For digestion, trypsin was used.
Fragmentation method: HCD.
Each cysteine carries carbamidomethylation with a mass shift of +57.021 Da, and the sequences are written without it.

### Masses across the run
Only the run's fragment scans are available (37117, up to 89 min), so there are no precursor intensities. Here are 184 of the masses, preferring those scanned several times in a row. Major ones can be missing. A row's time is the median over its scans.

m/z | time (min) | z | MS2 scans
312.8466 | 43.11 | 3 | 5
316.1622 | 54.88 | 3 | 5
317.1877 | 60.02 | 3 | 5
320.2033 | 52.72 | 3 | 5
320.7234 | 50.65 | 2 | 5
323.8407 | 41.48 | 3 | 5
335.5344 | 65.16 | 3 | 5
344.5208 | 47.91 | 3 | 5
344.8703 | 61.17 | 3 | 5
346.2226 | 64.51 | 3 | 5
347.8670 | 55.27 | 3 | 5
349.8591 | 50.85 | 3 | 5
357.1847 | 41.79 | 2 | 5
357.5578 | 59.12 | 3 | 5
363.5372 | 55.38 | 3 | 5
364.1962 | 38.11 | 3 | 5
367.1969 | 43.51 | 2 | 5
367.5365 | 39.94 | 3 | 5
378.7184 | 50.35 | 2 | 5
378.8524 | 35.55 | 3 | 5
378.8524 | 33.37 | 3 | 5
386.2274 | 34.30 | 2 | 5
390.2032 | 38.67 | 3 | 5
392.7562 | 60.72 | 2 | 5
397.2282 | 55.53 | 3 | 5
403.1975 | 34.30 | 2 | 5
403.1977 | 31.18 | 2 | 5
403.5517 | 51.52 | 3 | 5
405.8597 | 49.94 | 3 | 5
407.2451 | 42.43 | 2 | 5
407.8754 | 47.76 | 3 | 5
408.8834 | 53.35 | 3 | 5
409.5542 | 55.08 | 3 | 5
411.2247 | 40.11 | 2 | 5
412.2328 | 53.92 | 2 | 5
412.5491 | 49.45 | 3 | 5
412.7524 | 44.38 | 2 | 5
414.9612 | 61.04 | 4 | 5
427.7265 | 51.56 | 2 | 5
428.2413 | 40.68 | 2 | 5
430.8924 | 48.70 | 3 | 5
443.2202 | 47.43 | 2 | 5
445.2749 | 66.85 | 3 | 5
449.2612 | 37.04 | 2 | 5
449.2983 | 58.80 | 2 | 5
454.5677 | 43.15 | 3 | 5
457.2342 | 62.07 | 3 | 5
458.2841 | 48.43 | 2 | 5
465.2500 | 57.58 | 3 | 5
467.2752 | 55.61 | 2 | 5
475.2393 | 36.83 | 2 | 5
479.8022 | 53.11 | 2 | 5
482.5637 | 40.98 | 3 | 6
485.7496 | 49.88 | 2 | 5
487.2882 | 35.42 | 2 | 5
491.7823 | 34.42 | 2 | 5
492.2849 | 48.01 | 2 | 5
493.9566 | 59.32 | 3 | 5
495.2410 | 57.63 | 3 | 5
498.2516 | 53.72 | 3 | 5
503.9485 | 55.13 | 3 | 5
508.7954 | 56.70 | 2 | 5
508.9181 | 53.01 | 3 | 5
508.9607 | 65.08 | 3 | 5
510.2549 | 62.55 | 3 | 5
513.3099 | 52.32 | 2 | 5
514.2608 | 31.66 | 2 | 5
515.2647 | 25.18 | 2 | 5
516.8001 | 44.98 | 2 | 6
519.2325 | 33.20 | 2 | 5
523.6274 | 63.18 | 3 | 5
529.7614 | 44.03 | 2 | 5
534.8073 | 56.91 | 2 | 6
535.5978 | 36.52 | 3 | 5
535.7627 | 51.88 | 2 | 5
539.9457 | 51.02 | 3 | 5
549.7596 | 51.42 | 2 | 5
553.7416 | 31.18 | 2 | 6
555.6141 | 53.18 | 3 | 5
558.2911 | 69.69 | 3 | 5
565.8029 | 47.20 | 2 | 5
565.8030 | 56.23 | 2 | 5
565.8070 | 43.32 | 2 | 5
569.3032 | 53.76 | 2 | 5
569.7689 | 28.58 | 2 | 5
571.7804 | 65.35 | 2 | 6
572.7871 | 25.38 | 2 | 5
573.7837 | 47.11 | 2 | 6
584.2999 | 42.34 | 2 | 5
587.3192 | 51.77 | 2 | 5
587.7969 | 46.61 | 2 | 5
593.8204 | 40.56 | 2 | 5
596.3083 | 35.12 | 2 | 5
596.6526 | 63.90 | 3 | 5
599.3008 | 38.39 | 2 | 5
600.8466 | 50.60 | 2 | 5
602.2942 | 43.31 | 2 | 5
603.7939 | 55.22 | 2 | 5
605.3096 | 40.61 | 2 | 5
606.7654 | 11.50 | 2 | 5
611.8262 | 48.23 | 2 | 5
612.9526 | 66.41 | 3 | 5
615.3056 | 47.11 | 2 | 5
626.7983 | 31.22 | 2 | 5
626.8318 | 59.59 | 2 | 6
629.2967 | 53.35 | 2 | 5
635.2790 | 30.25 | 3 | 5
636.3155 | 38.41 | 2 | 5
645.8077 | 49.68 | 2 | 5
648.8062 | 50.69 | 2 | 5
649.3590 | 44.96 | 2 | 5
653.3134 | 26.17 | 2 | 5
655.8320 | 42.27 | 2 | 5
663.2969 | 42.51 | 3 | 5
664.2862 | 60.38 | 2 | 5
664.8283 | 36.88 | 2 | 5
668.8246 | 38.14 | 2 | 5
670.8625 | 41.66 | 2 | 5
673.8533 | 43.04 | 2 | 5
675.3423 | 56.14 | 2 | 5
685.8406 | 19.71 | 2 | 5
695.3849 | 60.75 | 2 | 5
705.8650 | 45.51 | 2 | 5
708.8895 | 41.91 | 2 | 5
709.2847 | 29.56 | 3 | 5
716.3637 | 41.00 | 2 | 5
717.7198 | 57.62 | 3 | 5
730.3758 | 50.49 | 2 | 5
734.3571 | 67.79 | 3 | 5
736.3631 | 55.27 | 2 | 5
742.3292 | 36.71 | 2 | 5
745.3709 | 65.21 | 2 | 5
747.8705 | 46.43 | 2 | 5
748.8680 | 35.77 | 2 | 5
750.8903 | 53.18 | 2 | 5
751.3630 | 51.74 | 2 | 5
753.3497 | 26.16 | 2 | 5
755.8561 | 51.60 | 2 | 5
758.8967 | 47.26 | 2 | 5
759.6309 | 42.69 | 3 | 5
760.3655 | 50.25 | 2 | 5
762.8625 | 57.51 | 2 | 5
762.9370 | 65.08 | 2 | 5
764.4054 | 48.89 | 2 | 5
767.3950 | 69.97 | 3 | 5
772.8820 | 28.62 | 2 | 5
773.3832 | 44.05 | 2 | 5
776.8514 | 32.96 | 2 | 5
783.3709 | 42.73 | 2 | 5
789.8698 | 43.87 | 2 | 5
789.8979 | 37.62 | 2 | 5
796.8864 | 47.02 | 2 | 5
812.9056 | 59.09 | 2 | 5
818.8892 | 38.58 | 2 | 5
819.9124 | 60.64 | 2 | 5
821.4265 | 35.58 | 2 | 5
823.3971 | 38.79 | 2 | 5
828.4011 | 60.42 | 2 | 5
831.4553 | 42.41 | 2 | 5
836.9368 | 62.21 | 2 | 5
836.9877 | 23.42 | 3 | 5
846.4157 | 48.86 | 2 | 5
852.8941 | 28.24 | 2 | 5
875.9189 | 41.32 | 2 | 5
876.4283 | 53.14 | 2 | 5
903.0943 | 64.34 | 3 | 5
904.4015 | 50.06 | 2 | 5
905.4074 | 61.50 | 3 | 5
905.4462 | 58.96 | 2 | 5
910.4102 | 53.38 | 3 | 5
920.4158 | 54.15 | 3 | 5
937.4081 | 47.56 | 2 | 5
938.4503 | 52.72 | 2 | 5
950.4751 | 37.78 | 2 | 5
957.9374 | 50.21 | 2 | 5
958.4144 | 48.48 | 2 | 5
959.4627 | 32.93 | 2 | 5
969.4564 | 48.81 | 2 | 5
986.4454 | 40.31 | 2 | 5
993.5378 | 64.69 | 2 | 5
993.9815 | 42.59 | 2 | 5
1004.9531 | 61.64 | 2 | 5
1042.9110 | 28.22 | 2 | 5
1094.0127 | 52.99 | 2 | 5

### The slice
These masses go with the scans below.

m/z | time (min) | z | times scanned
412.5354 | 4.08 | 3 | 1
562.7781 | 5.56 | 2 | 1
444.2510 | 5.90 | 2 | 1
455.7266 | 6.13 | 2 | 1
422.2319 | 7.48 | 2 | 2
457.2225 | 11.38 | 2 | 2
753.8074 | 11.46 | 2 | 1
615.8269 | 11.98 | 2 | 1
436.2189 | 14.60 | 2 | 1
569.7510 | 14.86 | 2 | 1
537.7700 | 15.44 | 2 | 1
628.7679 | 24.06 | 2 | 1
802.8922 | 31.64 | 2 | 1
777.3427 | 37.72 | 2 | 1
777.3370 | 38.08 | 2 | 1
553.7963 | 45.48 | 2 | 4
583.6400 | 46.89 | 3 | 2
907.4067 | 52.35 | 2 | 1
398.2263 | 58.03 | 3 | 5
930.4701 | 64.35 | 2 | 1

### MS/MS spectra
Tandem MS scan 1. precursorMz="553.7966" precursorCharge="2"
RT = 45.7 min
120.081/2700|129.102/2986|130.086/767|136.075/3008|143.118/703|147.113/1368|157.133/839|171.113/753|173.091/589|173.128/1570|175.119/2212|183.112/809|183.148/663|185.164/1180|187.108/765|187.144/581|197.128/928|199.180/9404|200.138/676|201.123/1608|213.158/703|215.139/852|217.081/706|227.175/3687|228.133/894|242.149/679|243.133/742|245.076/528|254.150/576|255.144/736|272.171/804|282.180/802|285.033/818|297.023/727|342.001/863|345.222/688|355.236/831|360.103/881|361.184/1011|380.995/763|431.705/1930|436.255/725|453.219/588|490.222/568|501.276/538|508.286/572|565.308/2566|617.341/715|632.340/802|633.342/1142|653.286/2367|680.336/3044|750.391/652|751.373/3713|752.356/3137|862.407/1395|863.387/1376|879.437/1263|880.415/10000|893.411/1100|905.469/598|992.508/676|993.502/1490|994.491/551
First choice: LLEAN(+0.98)GYAVR - 0.99
Peak assignments:
y(8)	880.415
a(2)	199.180
y(7)	751.373
b(2)	227.175
y(6)	680.336
Y immonium	136.075
y(5)	565.308
y(1)	175.119
y(8)-H2O²⁺	431.705
y(9)	993.502
y(8)-H2O	862.407
y(8)-NH3	863.387
int. LE-CO	215.139
int. AV	171.113
int. LE	243.133
int. AV-CO	143.118
y(3)	345.222
y(4)	508.286

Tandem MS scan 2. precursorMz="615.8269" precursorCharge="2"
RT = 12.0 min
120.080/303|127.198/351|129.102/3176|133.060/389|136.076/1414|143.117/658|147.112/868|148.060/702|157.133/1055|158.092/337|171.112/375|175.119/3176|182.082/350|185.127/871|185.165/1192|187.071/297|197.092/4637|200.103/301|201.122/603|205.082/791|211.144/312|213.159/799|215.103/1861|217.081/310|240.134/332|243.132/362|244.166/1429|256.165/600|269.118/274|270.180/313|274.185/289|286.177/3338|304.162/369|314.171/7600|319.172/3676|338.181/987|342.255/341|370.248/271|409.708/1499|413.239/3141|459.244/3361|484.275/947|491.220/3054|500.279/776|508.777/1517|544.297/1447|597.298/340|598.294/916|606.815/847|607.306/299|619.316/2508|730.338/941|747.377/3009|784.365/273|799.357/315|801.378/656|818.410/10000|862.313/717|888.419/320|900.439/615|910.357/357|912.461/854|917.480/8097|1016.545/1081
First choice: (+42.01)-TAVVAQKGDGSR - 0.99
Peak assignments:
y(8)	818.410
y(9)	917.480
b(3)	314.171
b(2)-H2O	197.092
y(3)	319.172
y(9)²⁺	459.244
a(3)	286.177
y(1)	175.119
b(4)	413.239
y(5)	491.220
y(7)	747.377
y(6)	619.316
b(2)	215.103
y(10)²⁺	508.777
y(8)²⁺	409.708
y(11)²⁺	544.297
y(10)	1016.545
b(5)	484.275
prec-H2O²⁺	606.815
int. AV-CO	143.117
y(8)-NH3	801.378
int. AV	171.112
y(1)-NH3	158.092
int. AVV	270.180
int. AQ	200.103
prec-NH3²⁺	607.306

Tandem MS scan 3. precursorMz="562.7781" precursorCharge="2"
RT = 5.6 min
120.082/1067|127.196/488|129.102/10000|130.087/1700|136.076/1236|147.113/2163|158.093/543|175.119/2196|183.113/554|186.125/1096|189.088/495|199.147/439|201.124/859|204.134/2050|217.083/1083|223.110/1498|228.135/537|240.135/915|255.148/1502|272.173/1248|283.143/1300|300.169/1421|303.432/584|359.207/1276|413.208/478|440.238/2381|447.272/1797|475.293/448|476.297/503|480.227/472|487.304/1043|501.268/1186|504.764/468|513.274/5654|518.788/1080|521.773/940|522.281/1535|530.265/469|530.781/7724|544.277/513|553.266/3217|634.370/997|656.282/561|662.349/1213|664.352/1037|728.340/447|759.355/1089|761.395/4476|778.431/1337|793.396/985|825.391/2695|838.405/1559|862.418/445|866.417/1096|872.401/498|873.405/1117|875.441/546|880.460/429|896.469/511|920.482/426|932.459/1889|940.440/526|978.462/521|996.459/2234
First choice: none found

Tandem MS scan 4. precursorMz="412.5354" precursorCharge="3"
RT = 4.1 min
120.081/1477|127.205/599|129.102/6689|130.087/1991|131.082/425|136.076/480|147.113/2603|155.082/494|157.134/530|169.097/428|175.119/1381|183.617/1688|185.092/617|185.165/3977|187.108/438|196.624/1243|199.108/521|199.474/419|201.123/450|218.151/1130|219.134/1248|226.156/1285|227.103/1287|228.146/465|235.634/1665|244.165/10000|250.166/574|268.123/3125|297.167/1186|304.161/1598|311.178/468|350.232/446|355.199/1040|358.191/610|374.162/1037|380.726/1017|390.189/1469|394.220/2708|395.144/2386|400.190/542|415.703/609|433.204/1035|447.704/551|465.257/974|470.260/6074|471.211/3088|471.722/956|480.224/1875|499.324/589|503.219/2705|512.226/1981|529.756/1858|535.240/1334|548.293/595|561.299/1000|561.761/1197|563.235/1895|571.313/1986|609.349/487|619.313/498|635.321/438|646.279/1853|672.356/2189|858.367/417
First choice: LVEDAM(+15.99)KEER - 0.99
Peak assignments:
a(2)	185.165
y(8)-H2O²⁺	503.219
y(8)²⁺	512.226
y(8)-CH4SO²⁺	480.224
y(9)-CH4SO²⁺	529.756
y(2)	304.161
y(6)²⁺	390.189
y(1)	175.119
y(9)²⁺	561.761
y(3)	433.204
y(4)	561.299
y(6)-CH4SO²⁺	358.191
y(7)-CH4SO²⁺	415.703
y(7)²⁺	447.704

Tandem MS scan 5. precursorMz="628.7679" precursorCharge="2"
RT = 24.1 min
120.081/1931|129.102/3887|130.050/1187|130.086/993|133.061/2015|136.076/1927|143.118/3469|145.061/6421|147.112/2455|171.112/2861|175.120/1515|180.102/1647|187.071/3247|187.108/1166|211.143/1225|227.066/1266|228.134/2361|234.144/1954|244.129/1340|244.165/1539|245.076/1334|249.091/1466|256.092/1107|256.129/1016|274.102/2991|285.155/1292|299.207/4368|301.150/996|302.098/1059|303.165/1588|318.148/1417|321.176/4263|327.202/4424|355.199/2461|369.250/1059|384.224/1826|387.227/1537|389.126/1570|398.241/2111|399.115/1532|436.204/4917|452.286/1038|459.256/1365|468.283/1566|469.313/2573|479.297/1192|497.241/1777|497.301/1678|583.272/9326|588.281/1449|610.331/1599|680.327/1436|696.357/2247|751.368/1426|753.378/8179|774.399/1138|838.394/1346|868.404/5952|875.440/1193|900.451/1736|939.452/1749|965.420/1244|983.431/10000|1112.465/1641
First choice: SGEDDGLFDSSK - 0.99
Peak assignments:
y(9)	983.431
y(5)	583.272
y(7)	753.378
b(2)	145.061
y(8)	868.404
y(4)	436.204
y(3)	321.176
y(1)-H2O	129.102
int. GL-CO	143.118
int. GE	187.071
b(3)	274.102
int. GL	171.112
y(1)	147.112
y(6)	696.357
y(2)	234.144
F immonium	120.081
y(10)	1112.465
y(3)-H2O	303.165
b(4)	389.126
int. ED	245.076
int. ED-H2O	227.066
y(9)-H2O	965.420
b(3)-H2O	256.092
int. GED	302.098
y(1)-NH3	130.086

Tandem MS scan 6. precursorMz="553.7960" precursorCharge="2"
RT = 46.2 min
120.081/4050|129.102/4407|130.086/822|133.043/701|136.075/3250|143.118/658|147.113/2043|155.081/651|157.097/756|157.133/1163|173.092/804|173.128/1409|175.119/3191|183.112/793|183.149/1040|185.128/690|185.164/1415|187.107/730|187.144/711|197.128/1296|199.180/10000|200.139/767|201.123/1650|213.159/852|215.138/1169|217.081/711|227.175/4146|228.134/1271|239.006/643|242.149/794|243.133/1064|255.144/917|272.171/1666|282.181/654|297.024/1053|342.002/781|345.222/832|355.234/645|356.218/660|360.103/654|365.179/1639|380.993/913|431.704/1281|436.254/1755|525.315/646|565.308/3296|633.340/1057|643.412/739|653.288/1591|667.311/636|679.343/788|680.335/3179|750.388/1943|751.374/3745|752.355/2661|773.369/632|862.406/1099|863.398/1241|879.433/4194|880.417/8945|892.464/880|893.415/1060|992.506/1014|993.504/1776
Same precursor as scan 1. The peaks in common include scan 1's b(2), y(1), y(3), y(5), y(6), y(7), y(8) and y(9).
First choice: LLEAN(+0.98)GYAVR - 0.99
Peak assignments:
a(2)	199.180
y(8)	880.417
b(2)	227.175
y(7)	751.374
y(5)	565.308
Y immonium	136.075
y(1)	175.119
y(6)	680.335
y(9)	993.504
y(8)-H2O²⁺	431.704
int. LE-CO	215.138
y(8)-H2O	862.406
int. LE	243.133
y(3)	345.222
b(3)	356.218

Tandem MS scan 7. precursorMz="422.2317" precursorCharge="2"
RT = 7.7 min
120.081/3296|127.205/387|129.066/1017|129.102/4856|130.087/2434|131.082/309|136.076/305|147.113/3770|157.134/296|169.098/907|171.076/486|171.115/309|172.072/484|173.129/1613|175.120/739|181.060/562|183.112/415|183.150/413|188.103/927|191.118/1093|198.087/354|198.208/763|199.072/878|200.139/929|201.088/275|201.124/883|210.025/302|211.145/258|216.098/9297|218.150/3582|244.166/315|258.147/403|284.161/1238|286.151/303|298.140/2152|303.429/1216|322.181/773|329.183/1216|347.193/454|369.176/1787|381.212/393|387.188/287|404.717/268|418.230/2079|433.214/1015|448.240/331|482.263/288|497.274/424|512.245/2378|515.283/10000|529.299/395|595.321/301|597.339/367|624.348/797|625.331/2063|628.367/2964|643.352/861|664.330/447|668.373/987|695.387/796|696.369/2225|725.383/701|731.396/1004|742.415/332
First choice: TNLPAEAK - 0.99
Peak assignments:
y(5)	515.283
b(2)	216.098
y(1)-H2O	129.102
y(1)	147.113
y(2)	218.150
y(6)	628.367
y(1)-NH3	130.087
int. PAE	298.140
y(4)	418.230
int. PAEA	369.176
b(3)	329.183
y(2)-H2O	200.139
a(2)	188.103
int. PA	169.098
y(2)-NH3	201.124
b(2)-NH3	199.072
y(7)-NH3	725.383
y(3)	347.193
b(5)	497.274
int. LP-CO	183.150
y(5)²⁺	258.147
b(2)-H2O	198.087
y(7)	742.415
int. AE	201.088
int. LP	211.145

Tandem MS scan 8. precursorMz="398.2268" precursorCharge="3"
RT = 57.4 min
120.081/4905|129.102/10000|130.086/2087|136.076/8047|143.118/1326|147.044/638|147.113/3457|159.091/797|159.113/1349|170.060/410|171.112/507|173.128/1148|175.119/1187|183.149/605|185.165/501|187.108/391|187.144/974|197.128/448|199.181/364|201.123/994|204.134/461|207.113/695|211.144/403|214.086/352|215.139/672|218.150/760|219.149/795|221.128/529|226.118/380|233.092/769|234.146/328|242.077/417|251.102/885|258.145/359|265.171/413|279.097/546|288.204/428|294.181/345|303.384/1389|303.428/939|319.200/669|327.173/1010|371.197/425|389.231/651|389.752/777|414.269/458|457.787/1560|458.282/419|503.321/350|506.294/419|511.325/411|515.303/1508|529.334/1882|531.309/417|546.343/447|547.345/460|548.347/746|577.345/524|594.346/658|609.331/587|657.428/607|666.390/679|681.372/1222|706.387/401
First choice: YDSGLKPLTAK - 0.90
Peak assignments:
y(1)-H2O	129.102
Y immonium	136.076
y(1)	147.113
y(1)-NH3	130.086
y(5)	529.334
y(9)²⁺	457.787
y(10)²⁺	515.303
y(2)-NH3	201.123
a(2)	251.102
y(2)	218.150
y(3)	319.200
y(6)	657.428
b(2)	279.097
y(8)²⁺	414.269
y(10)-H2O²⁺	506.294
y(5)²⁺	265.171
y(5)-H2O	511.325
int. SGL	258.145

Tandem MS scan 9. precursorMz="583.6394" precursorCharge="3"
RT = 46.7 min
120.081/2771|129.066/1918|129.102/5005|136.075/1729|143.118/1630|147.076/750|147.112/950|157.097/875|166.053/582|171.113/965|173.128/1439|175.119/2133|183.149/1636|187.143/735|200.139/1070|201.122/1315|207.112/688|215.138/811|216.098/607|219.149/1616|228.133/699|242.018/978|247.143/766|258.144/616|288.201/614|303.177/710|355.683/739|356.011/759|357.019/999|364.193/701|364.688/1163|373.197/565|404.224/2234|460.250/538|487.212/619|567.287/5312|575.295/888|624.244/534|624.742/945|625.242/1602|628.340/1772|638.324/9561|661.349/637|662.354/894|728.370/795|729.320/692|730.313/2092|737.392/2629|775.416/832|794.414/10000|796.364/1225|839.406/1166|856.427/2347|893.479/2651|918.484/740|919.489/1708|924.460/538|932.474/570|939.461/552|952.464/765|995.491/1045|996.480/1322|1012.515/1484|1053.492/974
First choice: AKVNNNSQVGVAYTQR - 0.98
Peak assignments:
y(7)	794.414
y(5)	638.324
y(4)	567.287
int. VG-CO	129.102
y(8)	893.479
y(6)	737.392
b(8)	856.427
y(3)	404.224
y(1)	175.119
Y immonium	136.075
int. VA-CO	143.118
b(10)	1012.515
b(8)-NH3	839.406
b(7)²⁺	364.688
b(2)	200.139
b(10)-NH3	995.491
int. VA	171.113
int. VG	157.097
b(7)	728.370
b(7)-H2O²⁺	355.683
y(2)	303.177
int. QV	228.133
int. SQ	216.098

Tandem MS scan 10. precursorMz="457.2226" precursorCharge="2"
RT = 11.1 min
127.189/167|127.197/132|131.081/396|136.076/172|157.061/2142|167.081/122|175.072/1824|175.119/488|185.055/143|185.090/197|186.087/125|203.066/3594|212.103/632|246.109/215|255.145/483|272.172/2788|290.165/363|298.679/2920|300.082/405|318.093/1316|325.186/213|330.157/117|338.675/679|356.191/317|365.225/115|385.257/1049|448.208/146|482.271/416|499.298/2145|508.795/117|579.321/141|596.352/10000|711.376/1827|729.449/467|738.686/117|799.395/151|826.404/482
First choice: SDDPNLPR - 0.99
Peak assignments:
y(5)	596.352
b(2)	203.066
y(5)²⁺	298.679
y(2)	272.172
y(4)	499.298
y(6)	711.376
a(2)	175.072
b(3)	318.093
y(3)	385.257
int. PN	212.103
y(1)	175.119
y(2)-NH3	255.145
y(7)	826.404
y(4)-NH3	482.271
b(3)-H2O	300.082
y(5)-NH3²⁺	290.165
y(6)²⁺	356.191
int. PNL	325.186
b(2)-H2O	185.055
y(5)-NH3	579.321

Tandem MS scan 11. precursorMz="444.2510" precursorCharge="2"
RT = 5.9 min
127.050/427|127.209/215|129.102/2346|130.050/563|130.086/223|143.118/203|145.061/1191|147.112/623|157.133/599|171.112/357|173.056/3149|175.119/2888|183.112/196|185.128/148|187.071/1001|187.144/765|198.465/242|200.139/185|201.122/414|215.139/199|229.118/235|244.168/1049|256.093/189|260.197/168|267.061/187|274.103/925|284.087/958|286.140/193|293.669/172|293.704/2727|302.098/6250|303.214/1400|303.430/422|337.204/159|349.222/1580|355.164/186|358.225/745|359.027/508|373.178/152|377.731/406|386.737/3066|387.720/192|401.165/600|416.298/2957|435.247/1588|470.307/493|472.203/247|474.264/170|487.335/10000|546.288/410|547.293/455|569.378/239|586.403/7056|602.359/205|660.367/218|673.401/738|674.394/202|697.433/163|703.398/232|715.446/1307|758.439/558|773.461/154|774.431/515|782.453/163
First choice: DGEVALKR - 0.99
Peak assignments:
y(4)	487.335
y(5)	586.403
b(3)	302.098
b(2)	173.056
y(7)²⁺	386.737
y(3)	416.298
y(1)	175.119
y(5)²⁺	293.704
prec-H2O²⁺	435.247
y(6)-H2O²⁺	349.222
y(2)	303.214
y(6)	715.446
a(2)	145.061
y(4)²⁺	244.168
int. GE	187.071
b(3)-H2O	284.087
a(3)	274.103
y(6)²⁺	358.225
b(4)	401.165
int. AL-CO	157.133
y(4)-NH3	470.307
int. EV-CO	201.122
y(7)-H2O²⁺	377.731
int. VA	171.112
b(5)	472.203
y(5)-NH3	569.378
int. EV	229.118
int. VA-CO	143.118
int. GEV	286.140
y(6)-H2O	697.433
int. AL	185.128

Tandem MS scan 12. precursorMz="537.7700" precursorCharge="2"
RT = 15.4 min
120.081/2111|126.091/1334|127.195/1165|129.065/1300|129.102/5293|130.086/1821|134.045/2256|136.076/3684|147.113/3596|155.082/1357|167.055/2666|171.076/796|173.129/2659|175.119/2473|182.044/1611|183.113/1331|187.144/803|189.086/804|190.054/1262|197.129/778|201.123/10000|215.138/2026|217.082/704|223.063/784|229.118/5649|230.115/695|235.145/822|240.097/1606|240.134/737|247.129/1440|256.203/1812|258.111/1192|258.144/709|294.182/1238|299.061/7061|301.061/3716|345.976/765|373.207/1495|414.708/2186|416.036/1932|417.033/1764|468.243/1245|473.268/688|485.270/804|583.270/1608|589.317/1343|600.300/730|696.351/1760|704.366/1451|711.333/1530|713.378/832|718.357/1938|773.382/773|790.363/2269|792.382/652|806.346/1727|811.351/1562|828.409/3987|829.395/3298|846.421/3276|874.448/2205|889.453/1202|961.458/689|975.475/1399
First choice: VEQEKVDLD - 0.99
Peak assignments:
a(2)	201.123
b(2)	229.118
b(7)	828.409
y(7)-NH3	829.395
y(7)	846.421
y(1)	134.045
b(7)²⁺	414.708
y(6)	718.357
b(6)-NH3	696.351
y(2)	247.129
y(5)	589.317
b(6)	713.378
int. QEKV	485.270

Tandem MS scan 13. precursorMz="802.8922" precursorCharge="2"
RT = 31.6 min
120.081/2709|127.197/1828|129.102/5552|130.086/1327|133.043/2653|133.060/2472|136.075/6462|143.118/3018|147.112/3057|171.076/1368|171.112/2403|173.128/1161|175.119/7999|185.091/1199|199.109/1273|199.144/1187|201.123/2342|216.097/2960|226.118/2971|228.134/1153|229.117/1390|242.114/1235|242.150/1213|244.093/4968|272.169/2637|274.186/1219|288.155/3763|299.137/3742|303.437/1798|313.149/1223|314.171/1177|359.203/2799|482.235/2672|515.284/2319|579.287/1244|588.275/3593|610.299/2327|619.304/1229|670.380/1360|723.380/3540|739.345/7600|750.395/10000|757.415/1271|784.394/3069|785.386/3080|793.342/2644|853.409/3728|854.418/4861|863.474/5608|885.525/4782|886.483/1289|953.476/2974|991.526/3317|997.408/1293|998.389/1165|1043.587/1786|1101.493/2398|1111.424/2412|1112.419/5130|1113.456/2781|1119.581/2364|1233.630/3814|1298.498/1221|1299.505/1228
First choice: DQQNQQIGGQYGIR - 0.75; else DQQNQQLGGQYGIR - 0.20
I/L variants: identical fragment masses.
Peak assignments (best match):
y(7)	750.395
y(1)	175.119
Y immonium	136.075
y(8)	863.474
b(2)	244.093
y(11)	1233.630
y(9)	991.526
a(2)	216.097
y(10)	1119.581
int. IGG	228.134

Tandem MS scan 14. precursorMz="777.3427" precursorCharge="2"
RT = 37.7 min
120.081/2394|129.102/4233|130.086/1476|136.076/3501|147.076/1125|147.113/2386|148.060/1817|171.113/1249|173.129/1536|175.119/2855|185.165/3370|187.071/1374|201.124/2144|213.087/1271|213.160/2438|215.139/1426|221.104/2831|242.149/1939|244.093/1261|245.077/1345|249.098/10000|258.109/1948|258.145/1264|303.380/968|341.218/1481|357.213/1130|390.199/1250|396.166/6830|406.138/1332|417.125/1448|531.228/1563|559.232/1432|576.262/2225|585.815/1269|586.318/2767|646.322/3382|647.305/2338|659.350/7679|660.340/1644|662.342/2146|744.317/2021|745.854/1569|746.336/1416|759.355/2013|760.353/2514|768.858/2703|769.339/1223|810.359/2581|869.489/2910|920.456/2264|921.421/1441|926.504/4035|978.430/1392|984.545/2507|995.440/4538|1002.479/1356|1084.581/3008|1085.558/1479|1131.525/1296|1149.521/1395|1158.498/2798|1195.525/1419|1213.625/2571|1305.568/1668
First choice: (-17.03)-QHFYGQYAGENEK - 0.90
Peak assignments:
b(2)	249.098
b(3)	396.166
y(9)	995.440
y(1)-H2O	129.102
Y immonium	136.076
a(2)	221.104
y(10)	1158.498
y(7)	810.359
F immonium	120.081
y(1)	147.113
y(6)	647.305
y(5)	576.262
b(6)	744.317
int. AGE	258.109
y(11)	1305.568
y(1)-NH3	130.086
b(4)	559.232
b(8)	978.430
y(2)-H2O	258.145
y(3)	390.199
Looks chimeric with: VIQEGTGPIPTTGQR [z=2] - y(1) 175.119, b(2) 213.160, b(3) 341.218, y(6) 659.350, y(8) 869.489, y(9) 926.504, y(11) 1084.581, y(12) 1213.625

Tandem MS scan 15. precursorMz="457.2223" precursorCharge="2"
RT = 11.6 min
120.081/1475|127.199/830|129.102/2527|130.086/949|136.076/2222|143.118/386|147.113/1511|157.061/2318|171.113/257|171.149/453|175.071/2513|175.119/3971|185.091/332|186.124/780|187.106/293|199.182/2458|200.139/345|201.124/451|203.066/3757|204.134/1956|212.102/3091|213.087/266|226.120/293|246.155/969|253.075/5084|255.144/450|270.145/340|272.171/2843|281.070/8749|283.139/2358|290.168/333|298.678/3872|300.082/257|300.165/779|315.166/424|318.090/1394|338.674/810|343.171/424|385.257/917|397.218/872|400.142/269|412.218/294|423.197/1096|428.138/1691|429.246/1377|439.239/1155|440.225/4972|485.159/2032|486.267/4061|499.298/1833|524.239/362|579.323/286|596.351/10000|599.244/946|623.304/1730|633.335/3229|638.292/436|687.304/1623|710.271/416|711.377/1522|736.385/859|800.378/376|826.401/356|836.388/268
The same precursor as scan 10 and at about the same time. Shared peaks include that scan's y(1), y(2), y(3), y(4), y(5), y(5)²⁺, y(6) and y(7).
First choice: SDDPNLPR - 0.99
Peak assignments:
y(5)	596.351
y(1)	175.119
y(5)²⁺	298.678
b(2)	203.066
y(2)	272.171
a(2)	175.071
y(4)	499.298
y(6)	711.377
b(3)	318.090
y(3)	385.257
y(2)-NH3	255.144
y(7)	826.401
y(5)-NH3²⁺	290.168
y(5)-NH3	579.323
b(3)-H2O	300.082

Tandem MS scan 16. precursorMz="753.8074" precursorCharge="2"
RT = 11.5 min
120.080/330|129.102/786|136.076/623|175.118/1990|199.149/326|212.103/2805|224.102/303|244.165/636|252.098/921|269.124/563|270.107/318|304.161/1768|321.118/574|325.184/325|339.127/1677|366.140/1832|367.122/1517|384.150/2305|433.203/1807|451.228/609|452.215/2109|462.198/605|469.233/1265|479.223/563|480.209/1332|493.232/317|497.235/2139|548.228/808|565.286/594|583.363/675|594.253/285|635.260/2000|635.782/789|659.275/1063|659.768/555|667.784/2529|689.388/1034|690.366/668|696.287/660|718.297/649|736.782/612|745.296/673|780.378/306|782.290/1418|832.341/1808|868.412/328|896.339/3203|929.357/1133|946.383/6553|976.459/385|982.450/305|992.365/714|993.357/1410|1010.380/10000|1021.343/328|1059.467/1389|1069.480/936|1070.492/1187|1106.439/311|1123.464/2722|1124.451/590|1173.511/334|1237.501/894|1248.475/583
First choice: DGPNINNM(+15.99)SDEER - 0.99
Peak assignments:
y(8)	1010.380
y(8)-CH4SO	946.383
y(7)	896.339
int. PN	212.103
y(9)	1123.464
y(11)²⁺	667.784
b(4)	384.150
b(5)	497.235
y(5)	635.260
y(1)	175.118
b(4)-H2O	366.140
y(7)-CH4SO	832.341
y(3)	433.203
y(2)	304.161
b(4)-NH3	367.122
y(6)	782.290
y(8)-NH3	993.357
y(9)-CH4SO	1059.467
b(5)-NH3	480.209
y(11)-NH3²⁺	659.275
b(3)-H2O	252.098
y(10)	1237.501
y(4)	548.228
y(11)-CH4SO²⁺	635.782
y(8)-H2O	992.365
prec-NH3²⁺	745.296
y(12)²⁺	696.287
y(6)-CH4SO	718.297
int. GPN	269.124
b(5)-H2O	479.223
y(10)-CH4SO	1173.511
int. PNI	325.184
b(3)	270.107
y(9)-NH3	1106.439
b(6)-NH3	594.253

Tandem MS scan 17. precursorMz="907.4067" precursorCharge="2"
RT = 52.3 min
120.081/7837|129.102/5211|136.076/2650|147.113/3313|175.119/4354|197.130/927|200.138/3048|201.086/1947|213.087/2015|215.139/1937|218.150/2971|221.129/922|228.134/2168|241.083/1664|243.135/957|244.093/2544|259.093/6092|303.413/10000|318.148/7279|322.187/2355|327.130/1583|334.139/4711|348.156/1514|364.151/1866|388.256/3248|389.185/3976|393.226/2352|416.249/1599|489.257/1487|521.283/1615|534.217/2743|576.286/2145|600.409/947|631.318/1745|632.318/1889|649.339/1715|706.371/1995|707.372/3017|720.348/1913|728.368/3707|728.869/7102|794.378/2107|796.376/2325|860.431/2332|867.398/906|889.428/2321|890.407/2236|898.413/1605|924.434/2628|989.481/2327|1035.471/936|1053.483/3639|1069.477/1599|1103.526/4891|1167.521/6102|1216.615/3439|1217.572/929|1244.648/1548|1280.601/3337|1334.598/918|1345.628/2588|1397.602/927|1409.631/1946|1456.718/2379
First choice: ADFAELNEQM(+15.99)QQAFR - 0.90
Peak assignments:
F immonium	120.081
y(9)	1167.521
y(9)-CH4SO	1103.526
b(3)	334.139
y(1)	175.119
y(8)	1053.483
y(10)	1280.601
b(5)	534.217
y(7)	924.434
y(2)	322.187
y(3)	393.226
y(7)-CH4SO	860.431
y(8)-CH4SO	989.481
y(6)	796.376
y(11)	1409.631
y(5)-NH3	632.318
y(5)	649.339
y(4)	521.283
prec-H2O²⁺	898.413
int. FAE	348.156
y(8)-H2O	1035.471

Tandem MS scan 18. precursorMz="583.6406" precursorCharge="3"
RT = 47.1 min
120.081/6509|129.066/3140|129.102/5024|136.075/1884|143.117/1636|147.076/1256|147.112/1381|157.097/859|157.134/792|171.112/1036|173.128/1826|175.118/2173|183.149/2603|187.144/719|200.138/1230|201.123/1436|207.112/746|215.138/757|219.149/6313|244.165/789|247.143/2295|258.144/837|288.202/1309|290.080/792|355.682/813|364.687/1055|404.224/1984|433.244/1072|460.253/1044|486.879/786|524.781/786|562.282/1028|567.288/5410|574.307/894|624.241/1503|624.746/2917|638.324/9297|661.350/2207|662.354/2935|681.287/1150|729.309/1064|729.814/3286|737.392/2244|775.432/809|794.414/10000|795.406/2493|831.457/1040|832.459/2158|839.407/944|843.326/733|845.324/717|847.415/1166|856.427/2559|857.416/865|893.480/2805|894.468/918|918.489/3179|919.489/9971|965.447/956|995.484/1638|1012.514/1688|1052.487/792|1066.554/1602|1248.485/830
Same precursor as scan 9 and at about the same time. Recurring here: that scan's b(10), y(1), y(3), y(4), y(5), y(6), y(7) and y(8).
First choice: AKVNNNSQVGVAYTQR - 0.99
Peak assignments:
y(7)	794.414
y(5)	638.324
y(4)	567.288
y(8)	893.480
b(8)	856.427
y(6)	737.392
y(1)	175.118
y(3)	404.224
Y immonium	136.075
b(10)	1012.514
b(10)-NH3	995.484
b(2)	200.138
b(7)²⁺	364.687
b(7)-H2O²⁺	355.682

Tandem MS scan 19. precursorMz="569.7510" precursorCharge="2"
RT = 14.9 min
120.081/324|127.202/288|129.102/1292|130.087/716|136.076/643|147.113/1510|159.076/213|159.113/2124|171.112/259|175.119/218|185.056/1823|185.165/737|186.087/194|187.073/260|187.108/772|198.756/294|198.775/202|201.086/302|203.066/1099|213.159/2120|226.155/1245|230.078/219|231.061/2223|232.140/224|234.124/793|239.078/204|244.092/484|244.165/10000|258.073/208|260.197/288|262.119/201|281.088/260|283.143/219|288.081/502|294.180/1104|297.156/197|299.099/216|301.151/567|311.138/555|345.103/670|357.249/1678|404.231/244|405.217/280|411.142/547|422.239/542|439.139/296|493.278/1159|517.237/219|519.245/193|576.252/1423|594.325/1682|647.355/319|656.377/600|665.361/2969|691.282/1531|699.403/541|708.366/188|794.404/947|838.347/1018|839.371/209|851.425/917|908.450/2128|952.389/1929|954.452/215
First choice: DDGGEATAQFK - 0.90
Peak assignments:
y(6)	665.361
b(2)	231.061
y(9)	908.450
y(5)	594.325
y(1)	147.113
y(1)-H2O	129.102
y(4)	493.278
y(2)	294.180
a(2)	203.066
y(7)	794.404
y(8)	851.425
y(1)-NH3	130.087
b(4)	345.103
int. TAQ	301.151
y(3)	422.239
b(3)	288.081
int. GGE	244.092
F immonium	120.081
y(6)-H2O	647.355
y(3)-NH3	405.217
y(3)-H2O	404.231
int. DGG	230.078

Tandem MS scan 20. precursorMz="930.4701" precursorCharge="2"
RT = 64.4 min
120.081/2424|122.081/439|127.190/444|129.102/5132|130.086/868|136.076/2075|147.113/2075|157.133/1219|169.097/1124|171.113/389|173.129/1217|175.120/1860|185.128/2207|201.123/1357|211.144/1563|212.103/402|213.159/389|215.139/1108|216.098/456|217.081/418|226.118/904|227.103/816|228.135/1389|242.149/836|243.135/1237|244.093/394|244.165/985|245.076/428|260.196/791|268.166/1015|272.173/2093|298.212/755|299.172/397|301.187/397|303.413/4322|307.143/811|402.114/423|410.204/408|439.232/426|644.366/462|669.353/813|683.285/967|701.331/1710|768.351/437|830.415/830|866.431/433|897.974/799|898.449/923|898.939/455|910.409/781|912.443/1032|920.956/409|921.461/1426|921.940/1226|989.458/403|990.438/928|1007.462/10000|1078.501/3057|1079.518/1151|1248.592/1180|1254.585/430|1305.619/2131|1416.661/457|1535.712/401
First choice: AIIEQGGLAPGGLNFDCK - 0.99
Peak assignments:
y(9)	1007.462
y(1)-H2O	129.102
y(10)	1078.501
F immonium	120.081
b(2)	185.128
y(13)	1305.619
y(1)	147.113
prec-H2O²⁺	921.461
int. LN	228.135
int. IE	243.135
a(2)	157.133
y(12)	1248.592
int. AP	169.097
int. IE-CO	215.139
y(5)	683.285
y(9)-NH3	990.438
int. APG	226.118
y(1)-NH3	130.086
int. GLA	242.149
b(7)	669.353
y(2)	307.143
y(8)	910.409
b(3)	298.212
y(14)-NH3	1416.661
int. PGGLN	439.232
y(9)-H2O	989.458
int. PGG	212.103
int. GGLA	299.172
int. GL	171.113

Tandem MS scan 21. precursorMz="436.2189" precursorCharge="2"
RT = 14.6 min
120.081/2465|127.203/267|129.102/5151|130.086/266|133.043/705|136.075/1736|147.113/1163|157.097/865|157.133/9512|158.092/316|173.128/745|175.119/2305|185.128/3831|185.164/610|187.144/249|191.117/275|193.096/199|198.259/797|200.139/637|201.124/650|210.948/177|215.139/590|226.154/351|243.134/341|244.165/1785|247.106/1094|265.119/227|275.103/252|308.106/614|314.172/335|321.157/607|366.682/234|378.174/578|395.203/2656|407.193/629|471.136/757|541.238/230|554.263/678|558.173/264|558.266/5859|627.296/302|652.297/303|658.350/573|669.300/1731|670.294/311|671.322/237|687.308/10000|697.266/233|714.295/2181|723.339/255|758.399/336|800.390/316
First choice: AIEYYGR - 0.98
Peak assignments:
y(5)	687.308
a(2)	157.133
y(4)	558.266
b(2)	185.128
y(3)	395.203
y(1)	175.119
Y immonium	136.075
y(5)-H2O	669.300
int. IE-CO	215.139
y(3)-NH3	378.174
int. IE	243.134
b(3)	314.172
y(6)	800.390
y(1)-NH3	158.092
y(4)-NH3	541.238

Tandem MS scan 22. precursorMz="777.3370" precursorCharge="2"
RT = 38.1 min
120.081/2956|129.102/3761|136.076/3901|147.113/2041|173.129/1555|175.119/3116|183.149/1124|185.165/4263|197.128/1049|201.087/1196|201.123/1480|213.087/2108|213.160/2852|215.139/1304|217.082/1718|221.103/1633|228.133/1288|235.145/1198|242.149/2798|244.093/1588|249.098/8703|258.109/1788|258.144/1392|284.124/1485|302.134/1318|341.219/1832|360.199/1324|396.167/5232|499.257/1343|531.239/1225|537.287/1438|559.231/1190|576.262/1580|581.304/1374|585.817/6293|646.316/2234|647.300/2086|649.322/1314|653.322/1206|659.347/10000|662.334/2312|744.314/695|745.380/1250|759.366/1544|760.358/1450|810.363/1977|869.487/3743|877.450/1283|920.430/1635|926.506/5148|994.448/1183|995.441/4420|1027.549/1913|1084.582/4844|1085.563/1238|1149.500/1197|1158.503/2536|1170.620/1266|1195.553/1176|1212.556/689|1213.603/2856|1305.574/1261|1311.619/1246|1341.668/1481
Same precursor as scan 14 and at about the same time. The peaks in common include scan 14's b(6), y(1), y(5), y(6), y(7), y(9), y(10) and y(11).
First choice: (-17.03)-QHFYGQYAGENEK - 0.99
Peak assignments:
b(2)	249.098
b(3)	396.167
y(9)	995.441
Y immonium	136.076
y(1)-H2O	129.102
F immonium	120.081
y(10)	1158.503
y(6)	647.300
y(1)	147.113
y(7)	810.363
int. AGE	258.109
a(2)	221.103
y(5)	576.262
y(2)-H2O	258.144
y(11)	1305.574
a(4)	531.239
b(4)	559.231
b(6)	744.314
Looks chimeric with: VIQEGTGPIPTTGQR [z=2] - y(1) 175.119, b(2) 213.160, b(3) 341.219, y(3) 360.199, y(6) 659.347, y(8) 869.487, y(9) 926.506, y(10) 1027.549, y(11) 1084.582, y(13) 1341.668

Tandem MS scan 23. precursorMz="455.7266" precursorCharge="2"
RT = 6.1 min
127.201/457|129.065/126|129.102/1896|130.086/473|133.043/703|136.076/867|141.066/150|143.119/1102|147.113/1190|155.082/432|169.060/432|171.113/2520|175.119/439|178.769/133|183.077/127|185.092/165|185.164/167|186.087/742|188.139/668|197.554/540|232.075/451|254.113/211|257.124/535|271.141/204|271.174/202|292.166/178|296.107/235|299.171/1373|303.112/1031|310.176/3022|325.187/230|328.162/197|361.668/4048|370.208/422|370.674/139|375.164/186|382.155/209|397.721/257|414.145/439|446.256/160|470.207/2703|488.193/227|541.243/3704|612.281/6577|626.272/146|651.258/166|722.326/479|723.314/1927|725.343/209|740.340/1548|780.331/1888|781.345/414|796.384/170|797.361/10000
First choice: LGQAACYK - 0.99
Peak assignments:
y(7)	797.361
y(5)	612.281
y(4)	541.243
y(2)	310.176
y(3)	470.207
b(2)	171.113
y(6)-NH3	723.314
y(1)-H2O	129.102
y(7)-NH3	780.331
y(6)	740.340
b(3)	299.171
y(1)	147.113
a(2)	143.119
int. AAC	303.112
Y immonium	136.076
int. GQ	186.087
C(cam) immonium	133.043
int. GQA	257.124
y(1)-NH3	130.086
int. AC	232.075
b(4)	370.208
int. QAA	271.141
a(3)	271.174
int. GQAA	328.162
y(2)-H2O	292.166
y(6)²⁺	370.674

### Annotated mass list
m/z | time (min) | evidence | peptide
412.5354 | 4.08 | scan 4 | LVEDAM(+15.99)KEER
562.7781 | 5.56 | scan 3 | unknown
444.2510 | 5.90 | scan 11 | DGEVALKR
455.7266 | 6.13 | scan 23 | LGQAACYK
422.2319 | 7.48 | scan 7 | TNLPAEAK
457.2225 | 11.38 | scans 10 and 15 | SDDPNLPR
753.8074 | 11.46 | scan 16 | DGPNINNM(+15.99)SDEER
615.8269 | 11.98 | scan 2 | (+42.01)-TAVVAQKGDGSR
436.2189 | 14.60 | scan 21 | AIEYYGR
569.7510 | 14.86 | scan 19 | DDGGEATAQFK
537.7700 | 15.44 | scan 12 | VEQEKVDLD
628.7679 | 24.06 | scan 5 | SGEDDGLFDSSK
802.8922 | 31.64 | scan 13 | DQQNQQIGGQYGIR (I or L uncertain)
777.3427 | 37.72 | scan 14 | (-17.03)-QHFYGQYAGENEK
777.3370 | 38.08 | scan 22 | (-17.03)-QHFYGQYAGENEK
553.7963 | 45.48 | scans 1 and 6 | LLEAN(+0.98)GYAVR
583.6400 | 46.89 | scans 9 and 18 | AKVNNNSQVGVAYTQR
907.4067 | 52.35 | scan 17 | ADFAELNEQM(+15.99)QQAFR
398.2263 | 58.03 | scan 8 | YDSGLKPLTAK
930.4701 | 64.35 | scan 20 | AIIEQGGLAPGGLNFDCK